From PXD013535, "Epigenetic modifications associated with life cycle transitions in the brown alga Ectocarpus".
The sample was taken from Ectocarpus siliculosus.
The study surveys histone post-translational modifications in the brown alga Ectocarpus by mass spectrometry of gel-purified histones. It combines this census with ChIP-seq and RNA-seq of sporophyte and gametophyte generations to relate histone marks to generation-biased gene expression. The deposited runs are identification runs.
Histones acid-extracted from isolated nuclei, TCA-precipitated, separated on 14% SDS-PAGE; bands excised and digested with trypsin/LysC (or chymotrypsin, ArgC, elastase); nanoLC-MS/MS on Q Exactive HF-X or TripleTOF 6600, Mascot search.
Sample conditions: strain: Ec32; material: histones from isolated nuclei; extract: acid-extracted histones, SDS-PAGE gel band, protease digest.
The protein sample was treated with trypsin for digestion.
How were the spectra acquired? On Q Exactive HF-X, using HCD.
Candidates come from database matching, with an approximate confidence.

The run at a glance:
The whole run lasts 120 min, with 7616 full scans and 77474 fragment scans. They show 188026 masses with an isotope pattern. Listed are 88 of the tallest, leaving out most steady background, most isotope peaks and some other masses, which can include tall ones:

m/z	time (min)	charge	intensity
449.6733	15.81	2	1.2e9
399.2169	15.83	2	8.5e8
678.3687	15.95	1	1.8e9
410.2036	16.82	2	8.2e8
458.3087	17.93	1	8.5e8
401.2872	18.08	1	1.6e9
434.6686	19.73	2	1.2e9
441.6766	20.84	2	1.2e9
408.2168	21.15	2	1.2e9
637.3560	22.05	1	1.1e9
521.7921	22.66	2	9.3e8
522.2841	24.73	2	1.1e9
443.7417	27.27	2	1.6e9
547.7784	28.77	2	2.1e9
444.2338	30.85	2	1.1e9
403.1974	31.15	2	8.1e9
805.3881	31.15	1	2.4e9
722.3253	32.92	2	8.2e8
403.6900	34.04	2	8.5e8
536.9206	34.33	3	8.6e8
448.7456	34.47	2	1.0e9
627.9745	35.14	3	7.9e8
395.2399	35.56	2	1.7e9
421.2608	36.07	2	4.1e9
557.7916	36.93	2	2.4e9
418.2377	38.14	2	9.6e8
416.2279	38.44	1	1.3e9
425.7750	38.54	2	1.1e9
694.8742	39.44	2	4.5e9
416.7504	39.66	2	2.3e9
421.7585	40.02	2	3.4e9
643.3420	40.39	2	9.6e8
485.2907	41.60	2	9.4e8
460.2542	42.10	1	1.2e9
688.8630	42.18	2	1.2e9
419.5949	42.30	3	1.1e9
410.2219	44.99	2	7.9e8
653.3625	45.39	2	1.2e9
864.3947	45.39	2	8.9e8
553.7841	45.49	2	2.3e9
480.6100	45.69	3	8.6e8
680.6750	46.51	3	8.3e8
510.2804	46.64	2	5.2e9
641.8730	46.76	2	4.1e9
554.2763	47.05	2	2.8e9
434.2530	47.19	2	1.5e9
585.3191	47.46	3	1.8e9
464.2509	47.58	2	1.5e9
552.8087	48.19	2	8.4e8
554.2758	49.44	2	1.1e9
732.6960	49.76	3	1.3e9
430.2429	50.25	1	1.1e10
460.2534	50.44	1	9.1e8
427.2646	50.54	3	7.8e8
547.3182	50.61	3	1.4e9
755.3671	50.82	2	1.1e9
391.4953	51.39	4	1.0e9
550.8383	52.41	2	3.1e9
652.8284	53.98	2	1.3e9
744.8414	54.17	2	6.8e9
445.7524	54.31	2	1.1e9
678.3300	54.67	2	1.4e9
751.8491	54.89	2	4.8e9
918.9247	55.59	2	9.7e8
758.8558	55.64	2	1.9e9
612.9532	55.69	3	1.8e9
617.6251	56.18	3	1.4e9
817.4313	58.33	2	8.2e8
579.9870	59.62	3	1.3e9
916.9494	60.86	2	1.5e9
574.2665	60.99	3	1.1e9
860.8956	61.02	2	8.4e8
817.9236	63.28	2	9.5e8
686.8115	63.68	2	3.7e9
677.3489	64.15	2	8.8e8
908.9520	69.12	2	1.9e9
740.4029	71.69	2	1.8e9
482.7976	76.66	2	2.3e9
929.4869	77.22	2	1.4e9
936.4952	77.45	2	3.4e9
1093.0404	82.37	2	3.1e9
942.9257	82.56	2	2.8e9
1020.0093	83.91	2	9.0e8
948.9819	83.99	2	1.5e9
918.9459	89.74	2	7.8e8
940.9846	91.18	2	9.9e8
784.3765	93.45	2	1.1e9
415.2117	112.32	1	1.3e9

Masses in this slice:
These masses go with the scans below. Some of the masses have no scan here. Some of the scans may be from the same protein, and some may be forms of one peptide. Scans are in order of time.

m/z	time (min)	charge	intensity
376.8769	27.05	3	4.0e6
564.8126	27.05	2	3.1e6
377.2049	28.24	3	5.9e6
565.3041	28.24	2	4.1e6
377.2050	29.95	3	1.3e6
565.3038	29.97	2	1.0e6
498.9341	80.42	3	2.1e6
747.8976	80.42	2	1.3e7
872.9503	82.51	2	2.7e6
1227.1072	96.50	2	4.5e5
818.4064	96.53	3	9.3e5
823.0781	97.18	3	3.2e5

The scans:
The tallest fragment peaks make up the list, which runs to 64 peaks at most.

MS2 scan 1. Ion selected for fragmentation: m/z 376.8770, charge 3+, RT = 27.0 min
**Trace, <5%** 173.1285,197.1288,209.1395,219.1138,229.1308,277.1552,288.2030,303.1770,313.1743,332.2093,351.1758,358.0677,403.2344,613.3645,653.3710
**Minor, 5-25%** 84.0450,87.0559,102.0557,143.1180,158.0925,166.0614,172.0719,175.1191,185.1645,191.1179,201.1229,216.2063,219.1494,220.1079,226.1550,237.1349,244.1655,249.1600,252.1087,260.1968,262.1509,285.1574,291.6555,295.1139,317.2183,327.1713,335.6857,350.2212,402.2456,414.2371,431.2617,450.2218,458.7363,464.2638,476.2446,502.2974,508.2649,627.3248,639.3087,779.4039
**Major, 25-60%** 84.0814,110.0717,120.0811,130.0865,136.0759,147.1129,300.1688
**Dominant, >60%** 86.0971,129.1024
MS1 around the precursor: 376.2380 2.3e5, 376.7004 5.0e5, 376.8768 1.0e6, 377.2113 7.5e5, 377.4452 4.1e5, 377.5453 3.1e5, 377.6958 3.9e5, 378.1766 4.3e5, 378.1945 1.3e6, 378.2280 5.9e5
Explained peaks: 84.0814: immonium K-NH3; 86.0971: immonium L/I; 87.0559: immonium N; 110.0717: immonium H; 129.1024: y1-H2O; 130.0865: y1-NH3; 136.0759: immonium Y; 147.1129: y1; 172.0719: int. NG; 185.1645: a2; 209.1395: int. VH-CO; 237.1349: int. VH; 252.1087: int. HN; 260.1968: y2; 285.1574: int. NGL; 317.2183: y3; 332.2093: b3-H2O; 350.2212: b3; 351.1758: int. VHN; 414.2371: y4-NH3; 431.2617: y4; 450.2218: y8-NH3++; 458.7363: y8++; 464.2638: b4; 502.2974: y5; 508.2649: y9++; 627.3248: b5; 779.4039: y7
Candidates:
* LVHNYANGLK: 0.99

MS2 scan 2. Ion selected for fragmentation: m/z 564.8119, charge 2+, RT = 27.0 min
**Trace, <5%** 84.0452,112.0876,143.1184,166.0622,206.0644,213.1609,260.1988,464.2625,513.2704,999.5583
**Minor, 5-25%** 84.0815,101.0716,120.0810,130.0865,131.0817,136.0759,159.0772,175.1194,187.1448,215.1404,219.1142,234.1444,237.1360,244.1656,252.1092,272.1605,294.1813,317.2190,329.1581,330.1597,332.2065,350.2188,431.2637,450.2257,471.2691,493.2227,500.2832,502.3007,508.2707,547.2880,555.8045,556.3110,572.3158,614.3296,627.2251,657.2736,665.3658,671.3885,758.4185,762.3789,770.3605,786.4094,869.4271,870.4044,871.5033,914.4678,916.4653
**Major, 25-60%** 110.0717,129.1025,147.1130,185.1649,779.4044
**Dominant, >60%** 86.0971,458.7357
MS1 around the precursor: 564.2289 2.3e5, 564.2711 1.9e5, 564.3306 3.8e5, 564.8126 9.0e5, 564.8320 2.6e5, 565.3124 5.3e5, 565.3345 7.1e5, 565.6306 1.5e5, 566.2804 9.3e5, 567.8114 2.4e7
Same neutral mass as scan 1, at another charge and at about the same time. The peaks in common include that scan's y1, y2, y3, y4, y5, y7, y8++ and y9++.
Explained peaks: 84.0815: immonium K-NH3; 86.0971: immonium L/I; 110.0717: immonium H; 129.1025: y1-H2O; 130.0865: y1-NH3; 136.0759: immonium Y; 147.1130: y1; 185.1649: a2; 213.1609: b2; 237.1360: int. VH; 252.1092: int. HN; 260.1988: y2; 317.2190: y3; 332.2065: b3-H2O; 350.2188: b3; 431.2637: y4; 450.2257: y8-NH3++; 458.7357: y8++; 464.2625: b4; 502.3007: y5; 508.2707: y9++; 555.8045: p-H2O++; 556.3110: p-H2O++ isotope; 665.3658: y6; 762.3789: y7-NH3; 779.4044: y7; 869.4271: b8; 916.4653: y8
Candidates:
* LVHNYANGLK: 0.99

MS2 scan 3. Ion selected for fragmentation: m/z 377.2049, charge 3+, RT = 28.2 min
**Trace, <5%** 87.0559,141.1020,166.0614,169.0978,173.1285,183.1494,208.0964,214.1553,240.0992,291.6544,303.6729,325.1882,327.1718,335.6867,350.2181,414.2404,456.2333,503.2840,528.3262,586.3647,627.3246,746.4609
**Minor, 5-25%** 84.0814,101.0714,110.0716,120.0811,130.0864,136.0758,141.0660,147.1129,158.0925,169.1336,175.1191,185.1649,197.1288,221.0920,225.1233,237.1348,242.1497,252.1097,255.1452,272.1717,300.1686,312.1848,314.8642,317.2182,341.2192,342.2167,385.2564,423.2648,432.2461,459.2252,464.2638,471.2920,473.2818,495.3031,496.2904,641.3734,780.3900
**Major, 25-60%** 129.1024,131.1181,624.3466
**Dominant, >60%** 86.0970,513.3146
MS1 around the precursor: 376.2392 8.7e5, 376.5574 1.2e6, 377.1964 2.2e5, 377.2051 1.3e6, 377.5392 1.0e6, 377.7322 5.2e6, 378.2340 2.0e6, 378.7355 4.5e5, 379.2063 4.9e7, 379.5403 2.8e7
Relative to scan 2, this peptide measures about 0.98 Da heavier. Shared peaks include that scan's b3, b4, y1 and y3. Shifted by that mass, divided by the ion's charge: that scan's y4 to 432.2461, y5 to 503.2840, y7 to 780.3900, y8++ to 459.2252.
Explained peaks: 84.0814: immonium K-NH3; 86.0970: immonium L/I; 87.0559: immonium N; 110.0716: immonium H; 129.1024: y1-H2O; 130.0864: y1-NH3; 136.0758: immonium Y; 147.1129: y1; 185.1649: a2; 317.2182: y3; 350.2181: b3; 432.2461: y4; 459.2252: y8++; 464.2638: b4; 503.2840: y5; 627.3246: b5; 780.3900: y7
Candidates:
* LVHNYAN[Deamidated]GLK: 0.95

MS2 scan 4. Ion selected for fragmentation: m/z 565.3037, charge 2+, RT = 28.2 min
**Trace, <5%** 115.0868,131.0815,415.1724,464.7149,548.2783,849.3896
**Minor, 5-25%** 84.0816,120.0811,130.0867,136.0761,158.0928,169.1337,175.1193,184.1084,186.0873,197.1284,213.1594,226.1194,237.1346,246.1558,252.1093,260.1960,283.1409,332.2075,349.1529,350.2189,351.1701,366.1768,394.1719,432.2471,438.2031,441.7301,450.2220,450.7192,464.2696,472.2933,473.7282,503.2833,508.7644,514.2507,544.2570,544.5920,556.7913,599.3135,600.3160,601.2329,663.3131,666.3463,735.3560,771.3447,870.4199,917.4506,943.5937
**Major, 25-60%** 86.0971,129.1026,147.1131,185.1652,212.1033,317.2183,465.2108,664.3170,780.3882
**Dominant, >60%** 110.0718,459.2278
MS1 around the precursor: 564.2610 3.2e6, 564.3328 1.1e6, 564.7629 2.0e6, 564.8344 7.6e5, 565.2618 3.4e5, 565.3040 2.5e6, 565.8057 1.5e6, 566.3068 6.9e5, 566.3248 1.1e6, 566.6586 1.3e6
The same neutral mass as scan 3, at another charge and at about the same time. Shared peaks include that scan's b3, y1, y3, y4, y5, y7 and y8++.
Explained peaks: 84.0816: immonium K-NH3; 86.0971: immonium L/I; 110.0718: immonium H; 129.1026: y1-H2O; 130.0867: y1-NH3; 136.0761: immonium Y; 147.1131: y1; 185.1652: a2; 213.1594: b2; 237.1346: int. VH; 252.1093: int. HN; 260.1960: y2; 317.2183: y3; 332.2075: b3-H2O; 349.1529: int. NYA; 350.2189: b3; 415.1724: int. HNY; 432.2471: y4; 450.7192: y8-NH3++; 459.2278: y8++; 503.2833: y5; 508.7644: y9++; 556.7913: p-NH3++; 666.3463: y6; 780.3882: y7; 870.4199: b8; 917.4506: y8
Candidates:
* LVHNYAN[Deamidated]GLK: 0.99

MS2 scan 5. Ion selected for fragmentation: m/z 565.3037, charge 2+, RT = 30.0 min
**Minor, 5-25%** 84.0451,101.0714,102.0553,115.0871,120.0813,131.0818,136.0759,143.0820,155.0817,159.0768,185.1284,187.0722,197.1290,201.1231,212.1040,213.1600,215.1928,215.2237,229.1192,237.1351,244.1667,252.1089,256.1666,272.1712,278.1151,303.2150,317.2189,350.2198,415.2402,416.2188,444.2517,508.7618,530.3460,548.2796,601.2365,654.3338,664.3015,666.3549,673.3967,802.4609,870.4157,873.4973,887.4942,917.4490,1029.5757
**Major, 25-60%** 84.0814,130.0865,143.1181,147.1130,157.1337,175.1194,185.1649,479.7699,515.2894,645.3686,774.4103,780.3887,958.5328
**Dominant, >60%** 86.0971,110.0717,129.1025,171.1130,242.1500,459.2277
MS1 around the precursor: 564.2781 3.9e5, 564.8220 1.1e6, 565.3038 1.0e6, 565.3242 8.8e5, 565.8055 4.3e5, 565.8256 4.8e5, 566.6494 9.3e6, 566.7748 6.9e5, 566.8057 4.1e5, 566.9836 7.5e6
The same precursor as scan 4, but 2 min later. Recurring here: that scan's b3, b8, y1, y3, y7, y8, y8++ and y9++.
Explained peaks: 84.0814: immonium K-NH3; 86.0971: immonium L/I; 110.0717: immonium H; 129.1025: y1-H2O; 130.0865: y1-NH3; 136.0759: immonium Y; 147.1130: y1; 185.1649: a2; 213.1600: b2; 317.2189: y3; 350.2198: b3; 459.2277: y8++; 508.7618: y9++; 780.3887: y7; 870.4157: b8; 917.4490: y8
Candidates:
* LVHNYAN[Deamidated]GLK: 0.90

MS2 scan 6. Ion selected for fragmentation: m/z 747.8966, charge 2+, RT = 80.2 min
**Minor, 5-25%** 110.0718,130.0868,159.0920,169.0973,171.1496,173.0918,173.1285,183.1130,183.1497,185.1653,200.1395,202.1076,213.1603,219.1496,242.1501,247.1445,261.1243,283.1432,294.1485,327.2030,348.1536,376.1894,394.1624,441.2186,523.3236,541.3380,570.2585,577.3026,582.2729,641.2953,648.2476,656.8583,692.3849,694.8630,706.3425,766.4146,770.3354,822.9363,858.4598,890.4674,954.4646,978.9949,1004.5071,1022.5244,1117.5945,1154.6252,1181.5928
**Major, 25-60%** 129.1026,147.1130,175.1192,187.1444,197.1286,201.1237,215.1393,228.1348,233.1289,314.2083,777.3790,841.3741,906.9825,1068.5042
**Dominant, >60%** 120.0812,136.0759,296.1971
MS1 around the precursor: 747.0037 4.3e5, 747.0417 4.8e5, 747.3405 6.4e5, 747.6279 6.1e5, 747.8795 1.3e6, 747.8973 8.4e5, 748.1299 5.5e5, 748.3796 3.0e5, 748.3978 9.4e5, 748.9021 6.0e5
Explained peaks: 120.0812: immonium F; 129.1026: y1-H2O; 130.0868: y1-NH3; 147.1130: y1; 173.1285: int. TV-CO; 183.1130: int. TV-H2O; 185.1653: int. VL-CO; 187.1444: a2; 197.1286: b2-H2O; 200.1395: int. LN-CO; 201.1237: int. TV; 213.1603: int. VL; 215.1393: b2; 228.1348: int. LN; 294.1485: y2; 296.1971: b3-H2O; 314.2083: b3; 327.2030: int. VLN; 348.1536: int. AEF; 441.2186: y3; 523.3236: b5-H2O; 541.3380: b5; 570.2585: y4; 577.3026: y5-CH4SO; 641.2953: y5; 706.3425: y6-CH4SO; 770.3354: y6; 777.3790: y7-CH4SO; 841.3741: y7; 890.4674: y8-CH4SO; 954.4646: y8; 1004.5071: y9-CH4SO; 1068.5042: y9; 1117.5945: y10-CH4SO; 1181.5928: y10
Candidates:
* LTVLNIAEAEFM[Oxidation]K: 0.99

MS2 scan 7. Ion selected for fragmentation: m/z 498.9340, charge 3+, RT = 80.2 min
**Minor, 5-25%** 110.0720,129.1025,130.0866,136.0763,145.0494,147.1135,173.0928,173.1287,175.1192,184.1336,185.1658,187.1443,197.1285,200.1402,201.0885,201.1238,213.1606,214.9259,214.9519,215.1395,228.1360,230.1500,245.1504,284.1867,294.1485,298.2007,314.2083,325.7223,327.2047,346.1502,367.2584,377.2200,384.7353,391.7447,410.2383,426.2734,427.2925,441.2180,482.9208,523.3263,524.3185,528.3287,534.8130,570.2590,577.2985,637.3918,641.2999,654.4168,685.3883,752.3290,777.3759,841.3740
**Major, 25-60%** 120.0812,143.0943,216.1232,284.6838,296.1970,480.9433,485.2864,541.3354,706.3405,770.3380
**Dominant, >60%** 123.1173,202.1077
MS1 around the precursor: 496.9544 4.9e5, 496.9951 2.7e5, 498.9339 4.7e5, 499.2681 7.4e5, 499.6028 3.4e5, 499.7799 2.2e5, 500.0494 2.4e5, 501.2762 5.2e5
The same neutral mass as scan 6, in a different charge state and at about the same time. Shared peaks include scan 6's b5, y1, y2, y3, y4, y5, y6 and y7.
Explained peaks: 120.0812: immonium F; 129.1025: y1-H2O; 130.0866: y1-NH3; 147.1135: y1; 187.1443: a2; 197.1285: b2-H2O; 215.1395: b2; 230.1500: y2-CH4SO; 294.1485: y2; 296.1970: b3-H2O; 314.2083: b3; 327.2047: int. VLN; 377.2200: y3-CH4SO; 427.2925: b4; 441.2180: y3; 523.3263: b5-H2O; 541.3354: b5; 570.2590: y4; 577.2985: y5-CH4SO; 637.3918: b6-NH3; 641.2999: y5; 654.4168: b6; 706.3405: y6-CH4SO; 752.3290: y6-H2O; 770.3380: y6; 777.3759: y7-CH4SO; 841.3740: y7
Candidates:
* LTVLNIAEAEFM[Oxidation]K: 0.99

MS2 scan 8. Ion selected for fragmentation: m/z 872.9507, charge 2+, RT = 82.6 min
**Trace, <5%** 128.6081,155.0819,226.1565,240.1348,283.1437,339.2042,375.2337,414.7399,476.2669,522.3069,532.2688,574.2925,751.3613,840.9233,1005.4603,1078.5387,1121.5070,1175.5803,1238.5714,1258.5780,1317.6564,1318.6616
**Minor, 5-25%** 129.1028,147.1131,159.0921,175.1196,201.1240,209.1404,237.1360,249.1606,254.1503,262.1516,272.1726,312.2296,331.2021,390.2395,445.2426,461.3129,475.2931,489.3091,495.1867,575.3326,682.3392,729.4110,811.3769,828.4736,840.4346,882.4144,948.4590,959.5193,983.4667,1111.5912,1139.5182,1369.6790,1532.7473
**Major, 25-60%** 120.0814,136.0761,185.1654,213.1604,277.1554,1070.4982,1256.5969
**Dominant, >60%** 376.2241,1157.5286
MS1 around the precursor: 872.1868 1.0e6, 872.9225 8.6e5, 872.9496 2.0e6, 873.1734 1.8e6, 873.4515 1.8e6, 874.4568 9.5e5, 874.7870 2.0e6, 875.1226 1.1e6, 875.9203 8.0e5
Explained peaks: 120.0814: immonium F; 136.0761: immonium Y; 175.1196: y1; 185.1654: a2; 201.1240: int. LS; 213.1604: b2; 249.1606: int. LY-CO; 262.1516: y2; 277.1554: int. LY; 375.2337: y3; 376.2241: b3; 390.2395: int. LYL; 461.3129: a4; 489.3091: b4; 522.3069: y4; 682.3392: y5; 811.3769: y6; 882.4144: y7; 983.4667: y8; 1070.4982: y9; 1139.5182: y10-H2O; 1157.5286: y10; 1256.5969: y11; 1369.6790: y12; 1532.7473: y13
Candidates:
* VLYLVSSTAEC[Carbamidomethyl]FLSR: 0.99
Probable second peptide in the scan: HVPAAVPGVMFLSGGM[Oxidation]SEEEASINLNLM[Oxidation]NSTPR, charge 4, m/z 872.67; its peaks: 237.1360: b2; 272.1726: y2; 574.2925: y5; 575.3326: b6; 729.4110: b8; 828.4736: b9; 948.4590: y8; 959.5193: b10; 1175.5803: y10

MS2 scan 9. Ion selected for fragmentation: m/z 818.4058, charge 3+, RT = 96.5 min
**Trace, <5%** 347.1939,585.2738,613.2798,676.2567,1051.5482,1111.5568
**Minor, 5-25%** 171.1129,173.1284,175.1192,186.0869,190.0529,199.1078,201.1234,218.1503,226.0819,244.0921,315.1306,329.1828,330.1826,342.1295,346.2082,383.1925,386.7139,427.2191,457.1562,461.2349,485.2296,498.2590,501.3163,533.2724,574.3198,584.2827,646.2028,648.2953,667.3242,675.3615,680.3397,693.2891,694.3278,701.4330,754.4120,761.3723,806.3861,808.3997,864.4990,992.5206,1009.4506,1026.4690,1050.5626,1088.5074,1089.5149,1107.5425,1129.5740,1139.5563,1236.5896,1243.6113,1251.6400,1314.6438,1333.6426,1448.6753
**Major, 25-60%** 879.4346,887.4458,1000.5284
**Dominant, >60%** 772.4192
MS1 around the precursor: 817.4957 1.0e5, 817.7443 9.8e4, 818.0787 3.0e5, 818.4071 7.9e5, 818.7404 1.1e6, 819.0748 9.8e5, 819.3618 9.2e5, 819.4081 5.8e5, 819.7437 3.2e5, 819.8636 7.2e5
Explained peaks: 171.1129: int. GL; 173.1284: a2; 186.0869: int. AN; 199.1078: int. PT; 201.1234: b2; 226.0819: int. NE-H2O; 244.0921: int. NE; 315.1306: int. ANE; 329.1828: y3-NH3; 330.1826: b3-H2O; 346.2082: y3; 386.7139: y7++; 427.2191: int. LDPT; 461.2349: y4; 498.2590: int. PTIDA; 533.2724: b5; 574.3198: y5; 675.3615: y6; 754.4120: y7-H2O; 772.4192: y7; 806.3861: b7; 887.4458: y8; 1000.5284: y9; 1009.4506: b9-NH3; 1026.4690: b9; 1111.5568: y10-H2O; 1129.5740: y10; 1139.5563: b10; 1243.6113: y11; 1314.6438: y12
Candidates:
* ISFANC[Carbamidomethyl]IYGLANELDPTIDAQK: 0.98

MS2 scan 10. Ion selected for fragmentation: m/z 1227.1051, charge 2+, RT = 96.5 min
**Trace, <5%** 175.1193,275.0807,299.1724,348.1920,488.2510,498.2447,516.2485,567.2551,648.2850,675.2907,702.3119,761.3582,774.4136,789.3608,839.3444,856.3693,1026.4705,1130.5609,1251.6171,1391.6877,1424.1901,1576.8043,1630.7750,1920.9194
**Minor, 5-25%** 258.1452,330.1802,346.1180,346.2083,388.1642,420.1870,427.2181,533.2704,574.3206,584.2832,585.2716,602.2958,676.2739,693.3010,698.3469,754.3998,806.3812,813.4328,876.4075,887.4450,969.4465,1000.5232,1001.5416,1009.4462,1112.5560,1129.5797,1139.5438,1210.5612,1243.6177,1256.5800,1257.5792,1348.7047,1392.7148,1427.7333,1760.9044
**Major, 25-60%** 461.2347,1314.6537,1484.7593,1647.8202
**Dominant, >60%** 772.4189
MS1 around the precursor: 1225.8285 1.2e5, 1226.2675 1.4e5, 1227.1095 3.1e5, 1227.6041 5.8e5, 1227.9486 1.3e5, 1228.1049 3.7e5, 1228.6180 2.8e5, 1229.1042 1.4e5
Same neutral mass as scan 9, at another charge and at about the same time. Recurring here: that scan's y4, y5, y7, y8, y9, y10, y11 and y12.
Explained peaks: 258.1452: y2-NH3; 275.0807: int. NC[Carbamidomethyl]; 299.1724: int. LAN; 330.1802: b3-H2O; 346.1180: int. ANC[Carbamidomethyl]; 346.2083: y3; 348.1920: b3; 388.1642: int. NC[Carbamidomethyl]I; 420.1870: int. SFAN; 427.2181: int. LDPT; 461.2347: y4; 516.2485: b5-NH3; 533.2704: b5; 574.3206: y5; 675.2907: b6-H2O; 676.2739: b6-NH3; 693.3010: b6; 772.4189: y7; 789.3608: b7-NH3; 806.3812: b7; 887.4450: y8; 969.4465: b8; 1000.5232: y9; 1009.4462: b9-NH3; 1026.4705: b9; 1112.5560: y10-NH3; 1129.5797: y10; 1139.5438: b10; 1243.6177: y11; 1314.6537: y12; 1427.7333: y13; 1484.7593: y14; 1647.8202: y15; 1760.9044: y16; 1920.9194: y17
Candidates:
* ISFANC[Carbamidomethyl]IYGLANELDPTIDAQK: 0.99

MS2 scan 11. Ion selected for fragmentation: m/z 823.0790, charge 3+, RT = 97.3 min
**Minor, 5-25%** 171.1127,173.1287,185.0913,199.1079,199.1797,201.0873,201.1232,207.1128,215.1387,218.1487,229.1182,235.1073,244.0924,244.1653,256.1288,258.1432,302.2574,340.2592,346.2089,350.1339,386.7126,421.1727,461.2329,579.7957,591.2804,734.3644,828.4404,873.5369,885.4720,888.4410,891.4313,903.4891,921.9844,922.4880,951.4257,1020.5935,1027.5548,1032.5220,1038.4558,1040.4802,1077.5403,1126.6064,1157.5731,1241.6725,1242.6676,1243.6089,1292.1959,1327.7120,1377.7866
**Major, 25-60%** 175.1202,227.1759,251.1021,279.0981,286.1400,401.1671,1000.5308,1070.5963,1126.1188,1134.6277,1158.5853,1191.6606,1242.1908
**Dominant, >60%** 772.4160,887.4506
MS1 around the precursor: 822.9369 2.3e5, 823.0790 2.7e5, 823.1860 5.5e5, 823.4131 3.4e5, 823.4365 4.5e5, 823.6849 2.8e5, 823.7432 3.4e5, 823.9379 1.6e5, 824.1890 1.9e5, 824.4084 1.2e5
Explained peaks: 173.1287: a2; 201.1232: b2; 258.1432: y2-NH3; 346.2089: y3; 386.7126: y7++; 461.2329: y4; 734.3644: y14-NH3++; 772.4160: y7; 887.4506: y8; 1000.5308: y9; 1040.4802: b9; 1243.6089: y11
Candidates:
* ISFANC[Propionamide]IYGLANELDPTIDAQK: 0.35
* none of these: 0.65

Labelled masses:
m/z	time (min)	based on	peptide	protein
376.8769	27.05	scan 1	LVHNYANGLK	UDP-glucose 6-dehydrogenase (D7G3K4)
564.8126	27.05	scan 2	LVHNYANGLK	UDP-glucose 6-dehydrogenase (D7G3K4)
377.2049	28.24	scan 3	LVHNYAN[Deamidated]GLK	UDP-glucose 6-dehydrogenase (D7G3K4)
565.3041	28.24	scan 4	LVHNYAN[Deamidated]GLK	UDP-glucose 6-dehydrogenase (D7G3K4)
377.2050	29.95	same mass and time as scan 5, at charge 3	LVHNYAN[Deamidated]GLK	UDP-glucose 6-dehydrogenase (D7G3K4)
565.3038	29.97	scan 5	LVHNYAN[Deamidated]GLK	UDP-glucose 6-dehydrogenase (D7G3K4)
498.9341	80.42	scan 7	LTVLNIAEAEFM[Oxidation]K	UDP-glucose 6-dehydrogenase (D7G3K4)
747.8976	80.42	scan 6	LTVLNIAEAEFM[Oxidation]K	UDP-glucose 6-dehydrogenase (D7G3K4)
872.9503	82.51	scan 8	VLYLVSSTAEC[Carbamidomethyl]FLSR	UDP-glucose 6-dehydrogenase (D7G3K4)
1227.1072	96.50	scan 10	ISFANC[Carbamidomethyl]IYGLANELDPTIDAQK	UDP-glucose 6-dehydrogenase (D7G3K4)
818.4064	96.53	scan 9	ISFANC[Carbamidomethyl]IYGLANELDPTIDAQK	UDP-glucose 6-dehydrogenase (D7G3K4)
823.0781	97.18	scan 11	ISFANC[Propionamide]IYGLANELDPTIDAQK (only a guess)	UDP-glucose 6-dehydrogenase (D7G3K4), if the peptide is right

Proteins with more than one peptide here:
- Scans 1, 2, 3, 4, 5, 6, 7, 8, 9 and 10: 4 peptides of UDP-glucose 6-dehydrogenase (Esi_0051_0113, D7G3K4). These scans cover residues 187-246 of its 318 residues. Scan 11 may belong here too.